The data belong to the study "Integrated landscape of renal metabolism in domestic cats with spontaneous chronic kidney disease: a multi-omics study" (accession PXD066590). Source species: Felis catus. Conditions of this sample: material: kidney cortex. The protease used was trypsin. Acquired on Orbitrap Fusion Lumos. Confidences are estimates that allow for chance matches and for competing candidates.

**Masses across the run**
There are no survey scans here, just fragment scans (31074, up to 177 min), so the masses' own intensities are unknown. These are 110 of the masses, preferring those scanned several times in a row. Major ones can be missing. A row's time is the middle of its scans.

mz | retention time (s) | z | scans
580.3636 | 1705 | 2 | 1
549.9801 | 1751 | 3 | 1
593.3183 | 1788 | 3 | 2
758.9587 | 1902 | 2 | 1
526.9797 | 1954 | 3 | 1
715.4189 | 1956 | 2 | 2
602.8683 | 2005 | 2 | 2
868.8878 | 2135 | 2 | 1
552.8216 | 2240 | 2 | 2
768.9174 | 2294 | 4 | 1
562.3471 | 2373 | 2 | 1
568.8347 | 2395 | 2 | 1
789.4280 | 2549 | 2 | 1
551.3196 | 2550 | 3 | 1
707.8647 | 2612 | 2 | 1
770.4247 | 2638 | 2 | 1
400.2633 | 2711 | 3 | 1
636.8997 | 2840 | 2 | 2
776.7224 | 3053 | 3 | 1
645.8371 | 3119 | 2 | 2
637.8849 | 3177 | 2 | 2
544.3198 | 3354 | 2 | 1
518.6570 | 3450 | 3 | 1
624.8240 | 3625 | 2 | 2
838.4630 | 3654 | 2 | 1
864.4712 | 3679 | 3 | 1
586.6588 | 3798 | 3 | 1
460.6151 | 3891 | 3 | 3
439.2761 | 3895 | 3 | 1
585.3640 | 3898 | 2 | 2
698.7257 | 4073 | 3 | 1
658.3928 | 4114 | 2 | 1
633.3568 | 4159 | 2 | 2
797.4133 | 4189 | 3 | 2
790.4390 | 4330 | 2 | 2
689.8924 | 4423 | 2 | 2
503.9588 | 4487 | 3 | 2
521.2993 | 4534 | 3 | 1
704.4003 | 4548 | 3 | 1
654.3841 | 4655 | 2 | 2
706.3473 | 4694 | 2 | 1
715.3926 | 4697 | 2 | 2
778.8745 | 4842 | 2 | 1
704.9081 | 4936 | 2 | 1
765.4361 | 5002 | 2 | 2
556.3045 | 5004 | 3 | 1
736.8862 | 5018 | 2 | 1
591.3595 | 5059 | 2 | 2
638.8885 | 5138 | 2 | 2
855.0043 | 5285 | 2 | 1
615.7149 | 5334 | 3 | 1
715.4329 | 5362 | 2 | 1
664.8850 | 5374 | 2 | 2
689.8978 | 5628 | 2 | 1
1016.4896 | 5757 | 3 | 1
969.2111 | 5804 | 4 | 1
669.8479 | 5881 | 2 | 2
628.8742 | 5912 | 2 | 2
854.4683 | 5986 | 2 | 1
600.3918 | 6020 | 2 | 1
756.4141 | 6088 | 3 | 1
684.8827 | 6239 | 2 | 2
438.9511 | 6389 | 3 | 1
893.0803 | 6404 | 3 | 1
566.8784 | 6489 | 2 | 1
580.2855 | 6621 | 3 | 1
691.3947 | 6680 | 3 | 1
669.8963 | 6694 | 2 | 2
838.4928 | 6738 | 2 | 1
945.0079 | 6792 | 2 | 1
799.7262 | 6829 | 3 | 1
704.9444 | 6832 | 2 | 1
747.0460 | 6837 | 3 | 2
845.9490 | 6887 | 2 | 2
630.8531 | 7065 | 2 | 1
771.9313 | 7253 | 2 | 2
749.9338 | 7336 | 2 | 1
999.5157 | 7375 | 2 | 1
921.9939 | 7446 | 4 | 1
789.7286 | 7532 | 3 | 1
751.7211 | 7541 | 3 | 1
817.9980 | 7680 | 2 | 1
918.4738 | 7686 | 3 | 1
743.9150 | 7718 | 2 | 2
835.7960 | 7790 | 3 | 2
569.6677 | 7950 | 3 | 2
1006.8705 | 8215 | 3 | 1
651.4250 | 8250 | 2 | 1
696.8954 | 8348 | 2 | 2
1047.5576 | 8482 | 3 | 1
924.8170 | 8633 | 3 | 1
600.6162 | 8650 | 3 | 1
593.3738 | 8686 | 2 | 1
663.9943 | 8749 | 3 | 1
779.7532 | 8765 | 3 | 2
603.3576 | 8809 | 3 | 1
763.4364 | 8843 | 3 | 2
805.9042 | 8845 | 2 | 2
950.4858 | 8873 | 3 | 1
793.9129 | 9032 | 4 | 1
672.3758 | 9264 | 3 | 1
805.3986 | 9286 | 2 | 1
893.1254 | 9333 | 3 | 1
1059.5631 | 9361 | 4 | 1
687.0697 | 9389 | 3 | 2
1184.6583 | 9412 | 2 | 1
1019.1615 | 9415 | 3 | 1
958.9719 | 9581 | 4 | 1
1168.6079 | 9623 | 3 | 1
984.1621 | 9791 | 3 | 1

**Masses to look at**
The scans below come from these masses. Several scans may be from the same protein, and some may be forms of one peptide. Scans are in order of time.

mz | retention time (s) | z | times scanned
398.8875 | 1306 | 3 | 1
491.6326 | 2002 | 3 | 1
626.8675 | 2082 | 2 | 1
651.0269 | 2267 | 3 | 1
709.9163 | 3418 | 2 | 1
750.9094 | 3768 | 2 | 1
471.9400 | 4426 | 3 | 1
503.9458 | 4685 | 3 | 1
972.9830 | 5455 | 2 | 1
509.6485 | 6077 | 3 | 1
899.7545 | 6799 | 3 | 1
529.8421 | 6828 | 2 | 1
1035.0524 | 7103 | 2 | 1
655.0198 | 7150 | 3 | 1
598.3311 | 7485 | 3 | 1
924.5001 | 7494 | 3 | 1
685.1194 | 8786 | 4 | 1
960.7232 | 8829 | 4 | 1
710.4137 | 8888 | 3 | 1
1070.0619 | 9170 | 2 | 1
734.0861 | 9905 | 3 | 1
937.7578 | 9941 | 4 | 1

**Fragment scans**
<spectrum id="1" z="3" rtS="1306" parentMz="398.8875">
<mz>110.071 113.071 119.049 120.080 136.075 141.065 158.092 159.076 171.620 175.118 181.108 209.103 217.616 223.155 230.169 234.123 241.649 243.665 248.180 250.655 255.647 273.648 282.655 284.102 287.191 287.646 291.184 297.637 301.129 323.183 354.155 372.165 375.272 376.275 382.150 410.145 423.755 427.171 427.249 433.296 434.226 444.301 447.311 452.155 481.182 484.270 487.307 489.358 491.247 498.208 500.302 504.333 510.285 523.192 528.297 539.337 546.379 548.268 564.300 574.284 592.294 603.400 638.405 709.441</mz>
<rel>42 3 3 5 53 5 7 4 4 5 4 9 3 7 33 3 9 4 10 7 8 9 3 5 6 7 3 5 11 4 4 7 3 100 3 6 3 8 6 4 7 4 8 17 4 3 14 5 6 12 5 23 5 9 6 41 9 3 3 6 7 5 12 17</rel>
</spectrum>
Annotated peaks: H immonium 110.071 | Y immonium 136.075 | a2 158.092 | HA-CO internal 181.108 | HA internal 209.103 | cleaved tag 230.169 | YH internal 301.129 | AYH internal 372.165 | y1 376.275 | y5(2+) 423.755 | y2 539.337 | y3 638.405 | y4 709.441
Best match: NAYHAVYK[TMT6plex] (prob. 99%)
Source protein: Nck-associated protein 1 (NCKAP1, A0ABI7Z1X5)

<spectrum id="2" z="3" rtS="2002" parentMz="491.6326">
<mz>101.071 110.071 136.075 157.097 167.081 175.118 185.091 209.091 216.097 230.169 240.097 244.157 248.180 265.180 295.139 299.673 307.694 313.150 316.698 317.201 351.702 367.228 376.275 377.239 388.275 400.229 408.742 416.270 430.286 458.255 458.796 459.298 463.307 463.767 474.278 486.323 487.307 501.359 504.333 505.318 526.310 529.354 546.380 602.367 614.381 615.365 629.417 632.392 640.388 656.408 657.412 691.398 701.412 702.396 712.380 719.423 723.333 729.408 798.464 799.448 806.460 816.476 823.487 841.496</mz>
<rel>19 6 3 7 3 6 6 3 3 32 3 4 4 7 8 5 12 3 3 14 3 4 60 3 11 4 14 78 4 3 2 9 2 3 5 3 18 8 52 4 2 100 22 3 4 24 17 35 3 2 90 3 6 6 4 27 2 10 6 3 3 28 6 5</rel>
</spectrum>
Annotated peaks: Q immonium 101.071 | PS-CO internal 157.097 | PS-H2O internal 167.081 | PS internal 185.091 | SQ internal 216.097 | cleaved tag 230.169 | y2-NH3(2+) 244.157 | QPS-H2O internal 295.139 | QPS internal 313.150 | y3(2+) 316.698 | b1 317.201 | y4-NH3(2+) 351.702 | y1 376.275 | a2 388.275 | y5-NH3(2+) 400.229 | y5(2+) 408.742 | b2 416.270 | y6-H2O(2+) 463.767 | y2-H2O 486.323 | y2-NH3 487.307 | a3 501.359 | y2 504.333 | b3 529.354 | y3-H2O 614.381 | y3-NH3 615.365 | a4 629.417 | y3 632.392 | b4-NH3 640.388 | b4 657.412 | y4-H2O 701.412 | y4-NH3 702.396 | y4 719.423 | y5-H2O 798.464 | y5-NH3 799.448 | y5 816.476 | b6-H2O 823.487 | b6 841.496
Best match: [TMT6plex]-SVLQPSQQK[TMT6plex] (prob. 99%)
Source protein: Nck-associated protein 1 (NCKAP1, A0ABI7Z1X5)

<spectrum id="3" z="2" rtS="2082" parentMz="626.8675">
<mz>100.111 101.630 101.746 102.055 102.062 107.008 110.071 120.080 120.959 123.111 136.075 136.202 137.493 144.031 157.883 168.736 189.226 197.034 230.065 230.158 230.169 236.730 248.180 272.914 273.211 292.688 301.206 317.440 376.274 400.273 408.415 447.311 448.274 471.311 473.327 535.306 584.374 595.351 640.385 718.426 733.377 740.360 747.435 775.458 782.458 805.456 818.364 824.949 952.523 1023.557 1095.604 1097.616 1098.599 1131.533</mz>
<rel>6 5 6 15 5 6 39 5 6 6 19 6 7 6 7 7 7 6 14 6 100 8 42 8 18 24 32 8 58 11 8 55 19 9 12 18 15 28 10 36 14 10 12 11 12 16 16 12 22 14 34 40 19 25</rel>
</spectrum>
Annotated peaks: F immonium 120.080 | cleaved tag 230.169 | a1 273.211 | b1 301.206 | y1 376.274 | b2 448.274 | b3 535.306 | y5 718.426 | y6 805.456 | y7 952.523
Best match: [TMT6plex]-AFSPASSK[TMT6plex] (prob. 95%)
Source protein: Laminin subunit alpha 5 (LAMA5, A0ABI7WF80)

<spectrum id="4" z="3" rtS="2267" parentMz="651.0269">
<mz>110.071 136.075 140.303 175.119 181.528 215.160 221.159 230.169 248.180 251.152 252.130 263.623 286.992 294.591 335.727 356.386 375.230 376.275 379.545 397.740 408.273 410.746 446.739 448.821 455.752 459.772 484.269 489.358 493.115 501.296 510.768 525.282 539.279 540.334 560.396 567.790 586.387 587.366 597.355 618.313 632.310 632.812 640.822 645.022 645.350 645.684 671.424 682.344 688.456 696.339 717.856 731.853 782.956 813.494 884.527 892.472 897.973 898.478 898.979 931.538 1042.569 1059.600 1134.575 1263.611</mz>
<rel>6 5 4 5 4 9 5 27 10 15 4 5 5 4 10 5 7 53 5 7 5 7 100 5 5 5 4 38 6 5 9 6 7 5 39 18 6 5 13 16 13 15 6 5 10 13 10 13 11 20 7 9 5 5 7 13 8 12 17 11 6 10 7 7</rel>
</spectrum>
Annotated peaks: Y immonium 136.075 | cleaved tag 230.169 | b2(2+) 251.152 | y1 376.275 | b5(2+) 446.739 | b2-NH3 484.269 | y2 489.358 | b2 501.296 | b6(2+) 510.768 | b7(2+) 539.279 | y3 560.396 | b8(2+) 567.790 | a3 586.387 | b3-NH3 597.355 | b9(2+) 632.310 | b9(2+) iso1 632.812 | precursor-H2O(3+) 645.022 | precursor-NH3(3+) 645.350 | precursor-NH3(3+) iso1 645.684 | y4-NH3 671.424 | y4 688.456 | b10(2+) 696.339 | b11(2+) 731.853 | b5 892.472 | y7 931.538 | y8-NH3 1042.569 | y8 1059.600 | b8 1134.575 | b9 1263.611
Best match: [TMT6plex]-RDIYDQGGEQAIK[TMT6plex] (prob. 99%)
Source protein: DnaJ heat shock protein family (Hsp40) member A4 (DNAJA4, A0ABI7Z2N4)

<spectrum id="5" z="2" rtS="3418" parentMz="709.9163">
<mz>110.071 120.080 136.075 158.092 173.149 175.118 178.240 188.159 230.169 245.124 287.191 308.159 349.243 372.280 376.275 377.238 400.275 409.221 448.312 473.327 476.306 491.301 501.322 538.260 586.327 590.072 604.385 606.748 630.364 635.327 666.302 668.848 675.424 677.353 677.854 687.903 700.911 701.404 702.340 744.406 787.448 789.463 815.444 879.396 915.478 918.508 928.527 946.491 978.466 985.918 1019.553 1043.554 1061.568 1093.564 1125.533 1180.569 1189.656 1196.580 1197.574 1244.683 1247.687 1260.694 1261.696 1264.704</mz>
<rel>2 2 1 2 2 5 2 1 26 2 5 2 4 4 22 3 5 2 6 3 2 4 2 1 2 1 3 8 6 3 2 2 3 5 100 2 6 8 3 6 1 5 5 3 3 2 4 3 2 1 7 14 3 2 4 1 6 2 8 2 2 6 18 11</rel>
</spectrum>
Annotated peaks: cleaved tag 230.169 | b1 287.191 | a2 372.280 | y1 376.275 | b2 400.275 | a3 473.327 | y2 491.301 | b3 501.322 | y3 604.385 | b4 630.364 | y4 675.424 | precursor-H2O(2+) 700.911 | precursor-NH3(2+) 701.404 | b5 744.406 | a6 787.448 | y5 789.463 | b6 815.444 | y6 918.508 | b7 928.527 | y7 1019.553 | b8 1043.554
Best match: [TMT6plex]-GITENALDK[TMT6plex] (prob. 99%)
Source protein: N-acetyltaurine hydrolase (PTER, A0ABI7YS32)

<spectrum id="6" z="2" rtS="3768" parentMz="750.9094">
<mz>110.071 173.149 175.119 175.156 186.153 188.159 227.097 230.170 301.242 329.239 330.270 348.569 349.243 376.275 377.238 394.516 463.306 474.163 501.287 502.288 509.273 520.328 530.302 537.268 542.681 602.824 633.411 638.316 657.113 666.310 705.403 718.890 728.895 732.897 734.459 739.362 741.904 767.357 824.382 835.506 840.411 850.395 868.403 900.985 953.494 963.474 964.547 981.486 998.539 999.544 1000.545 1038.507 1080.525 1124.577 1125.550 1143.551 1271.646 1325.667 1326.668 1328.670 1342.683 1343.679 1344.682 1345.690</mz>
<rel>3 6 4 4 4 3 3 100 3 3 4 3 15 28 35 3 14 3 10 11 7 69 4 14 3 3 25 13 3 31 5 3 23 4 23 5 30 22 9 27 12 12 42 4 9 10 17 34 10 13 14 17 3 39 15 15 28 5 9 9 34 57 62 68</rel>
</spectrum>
Annotated peaks: cleaved tag 230.170 | a1 349.243 | y1 376.275 | b1 377.238 | y2 463.306 | a2 509.273 | y3 520.328 | b2 537.268 | y4 633.411 | a3 638.316 | b3 666.310 | y5 734.459 | a4 739.362 | precursor-H2O(2+) 741.904 | b4 767.357 | y6 835.506 | a5 840.411 | b5-H2O 850.395 | b5 868.403 | a6 953.494 | b6-H2O 963.474 | y7 964.547 | b6 981.486 | b7 1038.507 | y8 1124.577 | b8 1125.550
Best match: [TMT6plex]-FC[Carbamidomethyl]ETTIGSK[TMT6plex] (prob. 99%)
Source protein: Glycerol-3-phosphate dehydrogenase [NAD(+)] (GPD1L, A0ABI7WYZ4)

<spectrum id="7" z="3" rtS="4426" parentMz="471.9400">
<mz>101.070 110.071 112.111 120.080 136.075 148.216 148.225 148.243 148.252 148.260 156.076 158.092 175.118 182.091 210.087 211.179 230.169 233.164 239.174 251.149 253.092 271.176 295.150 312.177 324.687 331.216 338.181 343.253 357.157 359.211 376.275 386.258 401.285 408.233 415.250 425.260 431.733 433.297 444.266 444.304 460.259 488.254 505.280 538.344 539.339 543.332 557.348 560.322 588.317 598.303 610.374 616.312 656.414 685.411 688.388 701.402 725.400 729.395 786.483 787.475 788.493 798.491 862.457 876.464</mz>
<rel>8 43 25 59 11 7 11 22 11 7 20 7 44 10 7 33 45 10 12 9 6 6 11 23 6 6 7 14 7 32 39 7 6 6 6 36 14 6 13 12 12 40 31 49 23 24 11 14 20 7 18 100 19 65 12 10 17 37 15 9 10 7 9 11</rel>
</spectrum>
Annotated peaks: Q immonium 101.070 | H immonium 110.071 | F immonium 120.080 | y1-NH3 158.092 | y1 175.118 | cleaved tag 230.169 | LH internal 251.149 | y2-NH3 295.150 | y2 312.177 | a1 331.216 | b1 359.211 | y3-NH3 408.233 | y3 425.260 | a2 460.259 | b2 488.254 | y4 538.344 | a3 588.317 | b3-H2O 598.303 | b3 616.312 | y5 685.411 | a4 701.402 | b4 729.395 | y6 798.491 | b5 876.464
Best match: [TMT6plex]-EEQIFLLHR (prob. 99%)
Source protein: Parathyroid hormone/parathyroid hormone-related peptide receptor (PTH1R, A0ABI8AJS7)

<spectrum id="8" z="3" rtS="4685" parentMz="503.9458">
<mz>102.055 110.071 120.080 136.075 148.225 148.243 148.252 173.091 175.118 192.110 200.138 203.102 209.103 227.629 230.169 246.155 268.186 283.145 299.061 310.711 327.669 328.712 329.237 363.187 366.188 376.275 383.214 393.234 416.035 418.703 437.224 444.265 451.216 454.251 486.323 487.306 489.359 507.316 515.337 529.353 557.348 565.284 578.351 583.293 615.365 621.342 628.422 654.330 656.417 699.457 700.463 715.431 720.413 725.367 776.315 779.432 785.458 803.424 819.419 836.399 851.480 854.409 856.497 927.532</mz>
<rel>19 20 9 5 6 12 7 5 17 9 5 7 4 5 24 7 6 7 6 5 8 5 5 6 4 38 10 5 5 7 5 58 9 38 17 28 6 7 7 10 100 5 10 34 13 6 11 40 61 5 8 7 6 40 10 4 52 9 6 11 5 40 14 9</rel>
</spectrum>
Annotated peaks: E immonium 102.055 | H immonium 110.071 | y1 175.118 | y3(2+) 192.110 | AH internal 209.103 | y4(2+) 227.629 | cleaved tag 230.169 | y2 246.155 | y5-H2O(2+) 283.145 | y6(2+) 327.669 | b1 329.237 | y7(2+) 363.187 | y3-NH3 366.188 | y3 383.214 | y8-H2O(2+) 418.703 | y4-NH3 437.224 | b2 444.265 | y4 454.251 | a3 529.353 | b3 557.348 | y5-H2O 565.284 | y5 583.293 | a4 628.422 | y6 654.330 | b4 656.417 | y7 725.367 | b5 785.458 | y8-H2O 836.399 | y8 854.409 | b6 856.497 | b7 927.532
Best match: [TMT6plex]-VDLVEAAEAHAR (prob. 99%)
Source protein: Laminin subunit alpha 5 (LAMA5, A0ABI7WF80)

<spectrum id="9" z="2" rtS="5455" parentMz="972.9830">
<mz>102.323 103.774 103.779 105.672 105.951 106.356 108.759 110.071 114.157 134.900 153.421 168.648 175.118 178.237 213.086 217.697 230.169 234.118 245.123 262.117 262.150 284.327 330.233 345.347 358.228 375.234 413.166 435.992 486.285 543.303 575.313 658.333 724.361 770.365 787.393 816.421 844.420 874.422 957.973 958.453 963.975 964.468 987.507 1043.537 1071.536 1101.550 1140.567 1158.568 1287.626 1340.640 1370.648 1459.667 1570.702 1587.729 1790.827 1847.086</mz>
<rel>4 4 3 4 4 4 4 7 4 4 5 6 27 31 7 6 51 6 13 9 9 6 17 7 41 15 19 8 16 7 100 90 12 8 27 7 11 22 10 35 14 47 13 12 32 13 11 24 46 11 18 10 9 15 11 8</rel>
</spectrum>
Annotated peaks: y1 175.118 | PD internal 213.086 | cleaved tag 230.169 | y2-NH3 245.123 | y2 262.150 | a1 330.233 | b1 358.228 | y3 375.234 | PDAE internal 413.166 | b2 486.285 | b3 543.303 | y5 575.313 | b4 658.333 | y7-NH3 770.365 | y7 787.393 | y8 874.422 | b6 958.453 | precursor-H2O(2+) 963.975 | precursor-NH3(2+) 964.468 | y9 987.507 | a7 1043.537 | b7 1071.536 | y10 1101.550 | b8-H2O 1140.567 | b8 1158.568 | y11 1287.626 | b10 1370.648 | y13 1459.667 | y14 1587.729
Best match: [TMT6plex]-QQGDWNLSPDAEISR (prob. 99%)
Source protein: D-aspartate oxidase (DDO, A0ABI7VYI5)

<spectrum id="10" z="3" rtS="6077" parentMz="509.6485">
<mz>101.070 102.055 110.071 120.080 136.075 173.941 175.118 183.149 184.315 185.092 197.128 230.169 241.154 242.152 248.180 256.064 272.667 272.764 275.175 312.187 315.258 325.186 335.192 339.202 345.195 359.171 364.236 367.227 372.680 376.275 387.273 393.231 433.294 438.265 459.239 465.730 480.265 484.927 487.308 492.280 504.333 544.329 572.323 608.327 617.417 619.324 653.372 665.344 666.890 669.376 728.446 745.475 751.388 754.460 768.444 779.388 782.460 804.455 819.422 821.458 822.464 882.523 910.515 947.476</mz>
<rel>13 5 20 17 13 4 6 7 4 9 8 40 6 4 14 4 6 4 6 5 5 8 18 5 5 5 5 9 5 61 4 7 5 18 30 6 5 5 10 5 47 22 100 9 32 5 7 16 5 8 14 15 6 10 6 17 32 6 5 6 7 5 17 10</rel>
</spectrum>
Annotated peaks: Q immonium 101.070 | cleaved tag 230.169 | IQ internal 242.152 | NLP internal 325.186 | PIQ internal 339.202 | b1 345.195 | y1 376.275 | b2 459.239 | y2-NH3 487.308 | y2 504.333 | a3 544.329 | b3 572.323 | y3 617.417 | b4 669.376 | y4-NH3 728.446 | y4 745.475 | a5 754.460 | b5 782.460 | a6 882.523 | b6 910.515
Best match: [TMT6plex]-DNLPIQIQK[TMT6plex] (prob. 99%)
Source protein: a variant or close relative of Interleukin enhancer binding factor 3 (ILF3, A0ABI7Y6I6)

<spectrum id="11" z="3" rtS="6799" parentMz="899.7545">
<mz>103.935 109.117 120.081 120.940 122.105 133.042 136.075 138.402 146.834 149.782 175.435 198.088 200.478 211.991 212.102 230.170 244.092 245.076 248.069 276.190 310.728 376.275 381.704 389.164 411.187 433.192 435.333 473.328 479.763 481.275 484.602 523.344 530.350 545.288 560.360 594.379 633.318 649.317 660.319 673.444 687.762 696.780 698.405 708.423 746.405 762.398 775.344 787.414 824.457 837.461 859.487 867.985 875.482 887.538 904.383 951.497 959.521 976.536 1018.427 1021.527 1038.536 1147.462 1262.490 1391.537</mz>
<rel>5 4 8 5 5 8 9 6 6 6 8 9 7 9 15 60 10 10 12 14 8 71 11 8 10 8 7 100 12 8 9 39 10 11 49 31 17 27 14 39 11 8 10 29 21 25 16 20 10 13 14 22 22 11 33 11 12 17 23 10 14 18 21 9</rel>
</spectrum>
Annotated peaks: cleaved tag 230.170 | y1 376.275 | y2 473.328 | b2 545.288 | y3 560.360 | b3 660.319 | y4 673.444 | b4 775.344 | y6 887.538 | b5 904.383 | b6 1018.427 | b7 1147.462 | b8 1262.490 | b9 1391.537
Best match: [TMT6plex]-WEDDENEDESSSASDVLSPK[TMT6plex] (prob. 99%)
Source protein: RAB11 family interacting protein 1 (RAB11FIP1, A0ABI7XWJ8)

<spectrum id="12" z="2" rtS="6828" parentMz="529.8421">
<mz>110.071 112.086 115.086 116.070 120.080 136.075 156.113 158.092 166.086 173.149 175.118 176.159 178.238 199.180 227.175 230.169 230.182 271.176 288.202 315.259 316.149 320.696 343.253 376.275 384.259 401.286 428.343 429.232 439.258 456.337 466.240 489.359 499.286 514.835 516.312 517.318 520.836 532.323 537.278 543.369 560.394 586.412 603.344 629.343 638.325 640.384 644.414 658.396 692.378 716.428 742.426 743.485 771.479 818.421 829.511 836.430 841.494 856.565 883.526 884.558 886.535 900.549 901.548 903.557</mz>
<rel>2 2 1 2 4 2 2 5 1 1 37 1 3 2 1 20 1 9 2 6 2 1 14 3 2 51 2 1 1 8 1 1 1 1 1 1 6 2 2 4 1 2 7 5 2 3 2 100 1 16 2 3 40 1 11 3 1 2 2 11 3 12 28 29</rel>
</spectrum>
Annotated peaks: R-NH3 immonium 112.086 | y1-NH3 158.092 | y1 175.118 | II-CO internal 199.180 | II internal 227.175 | cleaved tag 230.169 | y2-NH3 271.176 | y2 288.202 | a1 315.259 | ISD internal 316.149 | b1 343.253 | y3-NH3 384.259 | y3 401.286 | a2 428.343 | ISDI internal 429.232 | b2 456.337 | y4-NH3 499.286 | y4 516.312 | precursor-H2O(2+) 520.836 | b3 543.369 | y5 603.344 | b4-H2O 640.384 | b4 658.396 | y6 716.428 | a5 743.485 | b5 771.479 | a6 856.565 | b6 884.558
Best match: [TMT6plex]-LISDIIR (prob. 90%)
Source protein: Glycerol-3-phosphate dehydrogenase [NAD(+)] (GPD1L, A0ABI7WYZ4)

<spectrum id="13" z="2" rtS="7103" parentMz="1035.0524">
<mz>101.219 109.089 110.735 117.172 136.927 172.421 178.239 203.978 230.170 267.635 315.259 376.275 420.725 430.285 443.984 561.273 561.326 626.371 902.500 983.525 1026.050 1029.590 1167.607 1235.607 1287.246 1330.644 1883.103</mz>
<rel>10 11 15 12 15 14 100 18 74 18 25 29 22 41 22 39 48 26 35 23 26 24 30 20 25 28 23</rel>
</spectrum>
Annotated peaks: cleaved tag 230.170 | a1 315.259 | y1 376.275 | b2 430.285 | b3 561.326 | y3 626.371 | b6 902.500 | y6 983.525 | precursor-H2O(2+) 1026.050 | y8 1167.607 | b10 1330.644
Best match: [TMT6plex]-ISMINNPSEDISYK[TMT6plex] (prob. 99%)
Source protein: UDP-glucose glycoprotein glucosyltransferase 1 (UGGT1, A0ABI7YAP5)

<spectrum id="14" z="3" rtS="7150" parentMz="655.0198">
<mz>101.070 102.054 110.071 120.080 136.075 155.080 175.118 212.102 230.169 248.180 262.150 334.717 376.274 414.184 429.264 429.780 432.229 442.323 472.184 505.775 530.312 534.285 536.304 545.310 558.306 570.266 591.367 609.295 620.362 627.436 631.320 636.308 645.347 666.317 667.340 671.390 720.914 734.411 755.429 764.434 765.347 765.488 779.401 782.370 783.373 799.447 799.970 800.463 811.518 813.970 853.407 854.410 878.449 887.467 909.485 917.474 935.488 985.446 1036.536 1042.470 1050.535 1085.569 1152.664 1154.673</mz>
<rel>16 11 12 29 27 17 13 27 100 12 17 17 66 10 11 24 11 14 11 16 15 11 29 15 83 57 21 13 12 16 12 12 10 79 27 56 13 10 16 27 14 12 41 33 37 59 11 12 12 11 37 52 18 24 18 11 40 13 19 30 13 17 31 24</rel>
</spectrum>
Annotated peaks: Q immonium 101.070 | E immonium 102.054 | F immonium 120.080 | y1 175.118 | cleaved tag 230.169 | y2 262.150 | b2 429.264 | a3 530.312 | b3 558.306 | y5 609.295 | y6 666.317 | b4 671.390 | y7 779.401 | b5 799.447 | y9-H2O 917.474 | y9 935.488 | y10 1036.536 | b8 1085.569
Best match: [TMT6plex]-AQELQQTGVLGAFESR (prob. 99%)
Source protein: Laminin subunit beta 2 (LAMB2, A0ABI8ASV9)

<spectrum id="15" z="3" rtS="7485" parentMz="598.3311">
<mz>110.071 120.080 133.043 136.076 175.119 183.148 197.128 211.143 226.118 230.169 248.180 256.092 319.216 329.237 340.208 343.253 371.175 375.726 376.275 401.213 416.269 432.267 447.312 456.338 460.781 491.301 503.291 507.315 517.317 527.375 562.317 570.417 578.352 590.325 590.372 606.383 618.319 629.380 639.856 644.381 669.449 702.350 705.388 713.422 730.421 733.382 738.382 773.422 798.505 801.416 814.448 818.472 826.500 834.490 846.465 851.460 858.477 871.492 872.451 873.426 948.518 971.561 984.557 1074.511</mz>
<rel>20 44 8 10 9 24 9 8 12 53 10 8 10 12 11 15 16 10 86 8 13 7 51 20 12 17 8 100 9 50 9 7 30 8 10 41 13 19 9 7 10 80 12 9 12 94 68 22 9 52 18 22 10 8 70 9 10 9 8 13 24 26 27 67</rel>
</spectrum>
Annotated peaks: cleaved tag 230.169 | b1 329.237 | y1 376.275 | y2 507.315 | y3 606.383 | b4 702.350 | a5 773.422 | b5 801.416 | y5 834.490 | b6 872.451 | b8 1074.511
Best match: [TMT6plex]-VEEDVASDLVMK[TMT6plex] (prob. 99%)
Source protein: UDP-glucose glycoprotein glucosyltransferase 1 (UGGT1, A0ABI7YAP5)

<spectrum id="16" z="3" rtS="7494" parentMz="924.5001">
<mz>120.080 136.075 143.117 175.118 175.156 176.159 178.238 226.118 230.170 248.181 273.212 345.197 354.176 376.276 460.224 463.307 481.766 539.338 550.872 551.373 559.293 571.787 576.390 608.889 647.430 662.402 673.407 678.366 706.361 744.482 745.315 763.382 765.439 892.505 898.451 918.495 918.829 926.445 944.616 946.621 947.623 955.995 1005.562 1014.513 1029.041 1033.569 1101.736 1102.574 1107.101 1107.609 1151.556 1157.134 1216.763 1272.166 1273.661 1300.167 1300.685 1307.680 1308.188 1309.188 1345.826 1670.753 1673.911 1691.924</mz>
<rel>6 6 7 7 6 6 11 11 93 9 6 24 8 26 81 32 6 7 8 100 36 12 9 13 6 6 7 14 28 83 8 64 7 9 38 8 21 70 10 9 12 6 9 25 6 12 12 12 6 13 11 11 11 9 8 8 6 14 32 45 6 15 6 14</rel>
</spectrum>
Annotated peaks: F immonium 120.080 | Y immonium 136.075 | PQ internal 226.118 | cleaved tag 230.170 | b1 345.197 | PQQ internal 354.176 | y1 376.276 | b2 460.224 | y2 463.307 | y6(2+) 551.373 | b3 559.293 | y3 576.390 | y7(2+) 608.889 | y4 647.430 | y8(2+) 673.407 | a4 678.366 | b4 706.361 | y5 744.482 | PQQFED internal 745.315 | b5 763.382 | a6 898.451 | precursor-H2O(3+) 918.495 | precursor-NH3(3+) 918.829 | b6 926.445 | b13(2+) 1014.513 | y14(2+) 1033.569 | y6 1101.736 | y15(2+) 1107.101 | y15(2+) iso1 1107.609 | b8 1151.556 | y7 1216.763 | b12 1670.753
Best match: [TMT6plex]-DDVFGYPQQFEDK[TMT6plex]PALSK[TMT6plex] (prob. 99%)
Source protein: ubiquitinyl hydrolase 1 (USP9X, A0ABI7VT63)

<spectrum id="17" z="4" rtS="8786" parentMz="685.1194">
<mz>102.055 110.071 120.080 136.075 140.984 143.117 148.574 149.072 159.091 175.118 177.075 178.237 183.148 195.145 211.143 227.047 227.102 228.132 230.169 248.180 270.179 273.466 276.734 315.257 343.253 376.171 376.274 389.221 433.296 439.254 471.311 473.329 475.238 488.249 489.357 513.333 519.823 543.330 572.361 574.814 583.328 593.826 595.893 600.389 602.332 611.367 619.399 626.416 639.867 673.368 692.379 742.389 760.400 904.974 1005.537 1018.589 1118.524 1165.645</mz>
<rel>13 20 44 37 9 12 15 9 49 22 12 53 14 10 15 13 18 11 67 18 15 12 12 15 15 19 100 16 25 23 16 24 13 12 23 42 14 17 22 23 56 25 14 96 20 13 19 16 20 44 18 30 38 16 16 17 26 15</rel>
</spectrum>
Annotated peaks: E immonium 102.055 | H immonium 110.071 | W immonium 159.091 | cleaved tag 230.169 | y1 376.274 | y8(3+) 389.221 | LDLP internal 439.254 | y2 513.333 | y8-NH3(2+) 574.814 | y8(2+) 583.328 | b4 602.332 | y3 626.416 | y9(2+) 639.867 | b5 673.368 | b6-H2O 742.389 | b6 760.400 | b9 1118.524 | y8 1165.645
Best match: [TMT6plex]-GDSLASWDGILDLPEQNAIHK[TMT6plex] (prob. 90%)
Source protein: TBC1 domain family member 23 (TBC1D23, A0ABI7X8V8)

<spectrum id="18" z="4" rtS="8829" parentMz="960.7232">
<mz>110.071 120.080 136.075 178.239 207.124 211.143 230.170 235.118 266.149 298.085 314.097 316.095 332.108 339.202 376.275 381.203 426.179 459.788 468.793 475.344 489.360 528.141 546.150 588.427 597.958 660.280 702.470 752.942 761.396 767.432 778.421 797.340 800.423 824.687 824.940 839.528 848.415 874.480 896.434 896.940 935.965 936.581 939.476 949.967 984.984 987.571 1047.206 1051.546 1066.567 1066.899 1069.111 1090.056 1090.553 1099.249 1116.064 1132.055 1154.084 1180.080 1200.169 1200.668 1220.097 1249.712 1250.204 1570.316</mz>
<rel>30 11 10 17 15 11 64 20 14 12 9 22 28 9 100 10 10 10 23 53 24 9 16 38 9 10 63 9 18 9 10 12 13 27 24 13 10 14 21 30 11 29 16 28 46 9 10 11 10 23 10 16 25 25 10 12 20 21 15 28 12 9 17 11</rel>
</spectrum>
Annotated peaks: H immonium 110.071 | F immonium 120.080 | cleaved tag 230.170 | PLQ internal 339.202 | y1 376.275 | y2 489.360 | b6 761.396 | y4 767.432 | b7 874.480 | b18(2+) 984.984 | b8 987.571 | b20(2+) 1090.056 | b20(2+) iso1 1090.553 | b21(2+) 1154.084
Best match: [TMT6plex]-SSQSAALLGVTDHGPSC[Carbamidomethyl]APLQMFTEEEM[Oxidation]MIK[TMT6plex] (prob. 50%); alternatively [TMT6plex]-SSQSAALLGVTDHGPSC[Carbamidomethyl]APLQMFTEEEMM[Oxidation]IK[TMT6plex] (prob. 40%)
Source protein: Short/branched chain specific acyl-CoA dehydrogenase, mitochondrial (ACADSB, A0ABI7X857)

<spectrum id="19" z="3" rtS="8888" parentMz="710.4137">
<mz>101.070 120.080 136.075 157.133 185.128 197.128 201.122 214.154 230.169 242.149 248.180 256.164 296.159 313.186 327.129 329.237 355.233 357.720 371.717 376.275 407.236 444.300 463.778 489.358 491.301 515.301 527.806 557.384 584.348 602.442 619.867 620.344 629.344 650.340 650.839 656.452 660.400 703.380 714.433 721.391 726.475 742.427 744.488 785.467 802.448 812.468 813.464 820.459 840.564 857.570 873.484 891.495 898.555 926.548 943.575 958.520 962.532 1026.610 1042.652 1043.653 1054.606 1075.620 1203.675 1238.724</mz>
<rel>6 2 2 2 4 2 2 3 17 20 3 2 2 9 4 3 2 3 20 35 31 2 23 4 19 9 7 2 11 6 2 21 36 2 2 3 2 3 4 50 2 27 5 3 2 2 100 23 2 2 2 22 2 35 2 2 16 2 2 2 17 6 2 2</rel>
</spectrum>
Annotated peaks: Q immonium 101.070 | LA-CO internal 157.133 | LA internal 185.128 | VT internal 201.122 | IQ-CO internal 214.154 | cleaved tag 230.169 | IQ internal 242.149 | LAA internal 256.164 | AIQ internal 313.186 | b1 329.237 | IQL internal 355.233 | y1 376.275 | y2 491.301 | b3 515.301 | y3 620.344 | b4 629.344 | y4-H2O 703.380 | a5 714.433 | y4 721.391 | b5 742.427 | a6 785.467 | y5-H2O 802.448 | b6 813.464 | y5 820.459 | y6-H2O 873.484 | y6 891.495 | a7 898.555 | b7 926.548 | y7 962.532 | a8 1026.610 | b8 1054.606 | y8 1075.620 | y9 1203.675 | b10 1238.724
Best match: [TMT6plex]-VADNLAIQLAAVTEDK[TMT6plex] (prob. 99%)
Source protein: Interleukin enhancer binding factor 3 (ILF3, A0ABI7Y6I6)

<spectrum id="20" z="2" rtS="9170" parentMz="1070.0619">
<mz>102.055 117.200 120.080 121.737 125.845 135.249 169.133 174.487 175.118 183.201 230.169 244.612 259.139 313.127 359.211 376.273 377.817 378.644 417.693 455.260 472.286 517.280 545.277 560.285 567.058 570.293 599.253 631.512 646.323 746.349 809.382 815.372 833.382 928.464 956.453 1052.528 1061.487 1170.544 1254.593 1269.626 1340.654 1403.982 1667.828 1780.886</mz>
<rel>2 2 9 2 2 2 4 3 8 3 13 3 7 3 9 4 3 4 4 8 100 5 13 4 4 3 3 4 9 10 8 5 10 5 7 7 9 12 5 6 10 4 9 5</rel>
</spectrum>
Annotated peaks: E immonium 102.055 | F immonium 120.080 | y1 175.118 | cleaved tag 230.169 | y2-NH3 259.139 | b1 359.211 | y4-NH3 455.260 | y4 472.286 | a3 517.280 | b3 545.277 | y5-NH3 570.293 | b4 646.323 | b5 809.382 | a6 928.464 | b6 956.453 | b8 1170.544 | b9 1269.626 | b10 1340.654 | b13 1667.828 | y16 1780.886
Best match: [TMT6plex]-EGETYFDVVAVIDPVTR (prob. 99%)
Source protein: UDP-glucose glycoprotein glucosyltransferase 1 (UGGT1, A0ABI7YAP5)

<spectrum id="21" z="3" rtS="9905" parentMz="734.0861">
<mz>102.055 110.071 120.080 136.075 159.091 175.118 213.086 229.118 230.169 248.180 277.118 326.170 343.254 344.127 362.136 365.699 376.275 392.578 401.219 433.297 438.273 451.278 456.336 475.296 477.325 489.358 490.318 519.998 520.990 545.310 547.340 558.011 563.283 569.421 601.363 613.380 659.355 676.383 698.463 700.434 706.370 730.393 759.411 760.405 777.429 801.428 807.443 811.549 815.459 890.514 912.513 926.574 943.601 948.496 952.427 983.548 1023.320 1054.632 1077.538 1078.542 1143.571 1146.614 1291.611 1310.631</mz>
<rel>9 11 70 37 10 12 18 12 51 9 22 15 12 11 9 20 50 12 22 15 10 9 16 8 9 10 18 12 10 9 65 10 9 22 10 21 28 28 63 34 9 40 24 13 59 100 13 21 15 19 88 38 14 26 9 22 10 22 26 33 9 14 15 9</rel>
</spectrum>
Annotated peaks: E immonium 102.055 | Y immonium 136.075 | y1 175.118 | cleaved tag 230.169 | b1 343.254 | b2 456.336 | b3 569.421 | y5 601.363 | b4 698.463 | y6 700.434 | b5 811.549 | y7 815.459 | y8 912.513 | b6 926.574 | y9 983.548 | b7 1054.632 | y10 1146.614
Best match: [TMT6plex]-LLLELDQYAPDVAELIR (prob. 99%)
Source protein: Phosphatidylinositol glycan anchor biosynthesis class U (PIGU, A0ABI7YPP5)

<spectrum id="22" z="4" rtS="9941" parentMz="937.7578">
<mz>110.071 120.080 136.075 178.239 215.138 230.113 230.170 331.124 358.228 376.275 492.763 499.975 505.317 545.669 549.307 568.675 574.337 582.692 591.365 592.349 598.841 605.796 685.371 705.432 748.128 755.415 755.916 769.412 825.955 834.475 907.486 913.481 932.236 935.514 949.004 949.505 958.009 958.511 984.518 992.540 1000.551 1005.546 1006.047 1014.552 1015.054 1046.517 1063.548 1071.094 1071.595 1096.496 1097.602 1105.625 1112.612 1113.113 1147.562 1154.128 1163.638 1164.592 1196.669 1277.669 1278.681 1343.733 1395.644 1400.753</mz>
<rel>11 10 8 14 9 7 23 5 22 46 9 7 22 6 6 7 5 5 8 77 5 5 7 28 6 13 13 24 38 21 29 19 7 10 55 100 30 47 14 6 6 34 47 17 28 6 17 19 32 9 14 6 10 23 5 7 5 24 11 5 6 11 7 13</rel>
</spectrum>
Annotated peaks: H immonium 110.071 | F immonium 120.080 | Y immonium 136.075 | TI internal 215.138 | TQ internal 230.113 | cleaved tag 230.170 | TND internal 331.124 | b1 358.228 | y1 376.275 | y2 505.317 | y3-H2O 574.337 | y3 592.349 | b4 685.371 | y4 705.432 | b12(2+) 769.412 | b13(2+) 825.955 | y5 834.475 | b14(2+) 907.486 | b6 913.481 | b15-H2O(2+) 949.004 | y6 949.505 | b15(2+) 958.009 | b15(2+) iso1 958.511 | b7 984.518 | b16-H2O(2+) 1005.546 | b16-NH3(2+) 1006.047 | b16(2+) 1014.552 | b16(2+) iso1 1015.054 | y7-NH3 1046.517 | y7 1063.548 | b17(2+) 1071.094 | b17(2+) iso1 1071.595 | b8 1097.602 | b18-H2O(2+) 1112.612 | b18-NH3(2+) 1113.113 | y8-NH3 1147.562 | b19-NH3(2+) 1163.638 | y8 1164.592 | b9 1196.669 | y9 1277.669 | y9 iso1 1278.681 | b10 1343.733 | b11 1400.753
Best match: [TMT6plex]-QPTELDALVFGHLYTILTTQLTNDELSEK[TMT6plex] (prob. 99%)
Source protein: Metaxin 2 (MTX2, A0ABI7Z5L4)

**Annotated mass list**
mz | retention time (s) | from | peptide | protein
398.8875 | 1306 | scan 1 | NAYHAVYK[TMT6plex] | NCKAP1
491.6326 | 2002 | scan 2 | [TMT6plex]-SVLQPSQQK[TMT6plex] | NCKAP1
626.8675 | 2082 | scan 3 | [TMT6plex]-AFSPASSK[TMT6plex] | LAMA5
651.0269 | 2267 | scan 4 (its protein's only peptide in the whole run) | [TMT6plex]-RDIYDQGGEQAIK[TMT6plex] | DNAJA4 (rests on one peptide)
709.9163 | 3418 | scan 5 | [TMT6plex]-GITENALDK[TMT6plex] | PTER
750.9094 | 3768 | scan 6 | [TMT6plex]-FC[Carbamidomethyl]ETTIGSK[TMT6plex] | GPD1L
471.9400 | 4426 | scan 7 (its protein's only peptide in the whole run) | [TMT6plex]-EEQIFLLHR | PTH1R (rests on one peptide)
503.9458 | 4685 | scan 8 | [TMT6plex]-VDLVEAAEAHAR | LAMA5
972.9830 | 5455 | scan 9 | [TMT6plex]-QQGDWNLSPDAEISR | DDO
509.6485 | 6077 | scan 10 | [TMT6plex]-DNLPIQIQK[TMT6plex] | a variant or close relative of ILF3
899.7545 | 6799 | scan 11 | [TMT6plex]-WEDDENEDESSSASDVLSPK[TMT6plex] | RAB11FIP1
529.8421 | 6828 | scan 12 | [TMT6plex]-LISDIIR | GPD1L
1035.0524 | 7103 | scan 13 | [TMT6plex]-ISMINNPSEDISYK[TMT6plex] | UGGT1
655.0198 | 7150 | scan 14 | [TMT6plex]-AQELQQTGVLGAFESR | LAMB2
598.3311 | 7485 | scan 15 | [TMT6plex]-VEEDVASDLVMK[TMT6plex] | UGGT1
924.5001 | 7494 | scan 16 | [TMT6plex]-DDVFGYPQQFEDK[TMT6plex]PALSK[TMT6plex] | USP9X
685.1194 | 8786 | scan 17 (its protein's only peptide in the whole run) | [TMT6plex]-GDSLASWDGILDLPEQNAIHK[TMT6plex] | TBC1D23 (rests on one peptide)
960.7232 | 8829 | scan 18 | [TMT6plex]-SSQSAALLGVTDHGPSC[Carbamidomethyl]APLQMFTEEEM[Oxidation]MIK[TMT6plex] (site uncertain) | ACADSB
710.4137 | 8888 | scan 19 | [TMT6plex]-VADNLAIQLAAVTEDK[TMT6plex] | ILF3
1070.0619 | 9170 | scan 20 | [TMT6plex]-EGETYFDVVAVIDPVTR | UGGT1
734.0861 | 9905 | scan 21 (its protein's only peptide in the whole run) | [TMT6plex]-LLLELDQYAPDVAELIR | PIGU (rests on one peptide)
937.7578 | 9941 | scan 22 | [TMT6plex]-QPTELDALVFGHLYTILTTQLTNDELSEK[TMT6plex] | MTX2

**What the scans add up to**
- Scans 1 and 2: 2 peptides of Nck-associated protein 1 (NCKAP1, A0ABI7Z1X5). These scans cover residues 4-12 and 1120-1127 of its 1134 residues.
- Scans 3 and 8: 2 peptides of Laminin subunit alpha 5 (LAMA5, A0ABI7WF80). These scans cover residues 2471-2490 of its 3813 residues.
- Scans 6 and 12: 2 peptides of Glycerol-3-phosphate dehydrogenase [NAD(+)] (GPD1L, A0ABI7WYZ4). These scans cover residues 133-139 and 163-171 of its 351 residues.
- Scans 10 and 19: 2 peptides of Interleukin enhancer binding factor 3 (ILF3, A0ABI7Y6I6) or of its close relatives.
- Scans 13, 15 and 20: 3 peptides of UDP-glucose glycoprotein glucosyltransferase 1 (UGGT1, A0ABI7YAP5). These scans cover residues 793-806, 938-949 and 982-998 of its 1556 residues.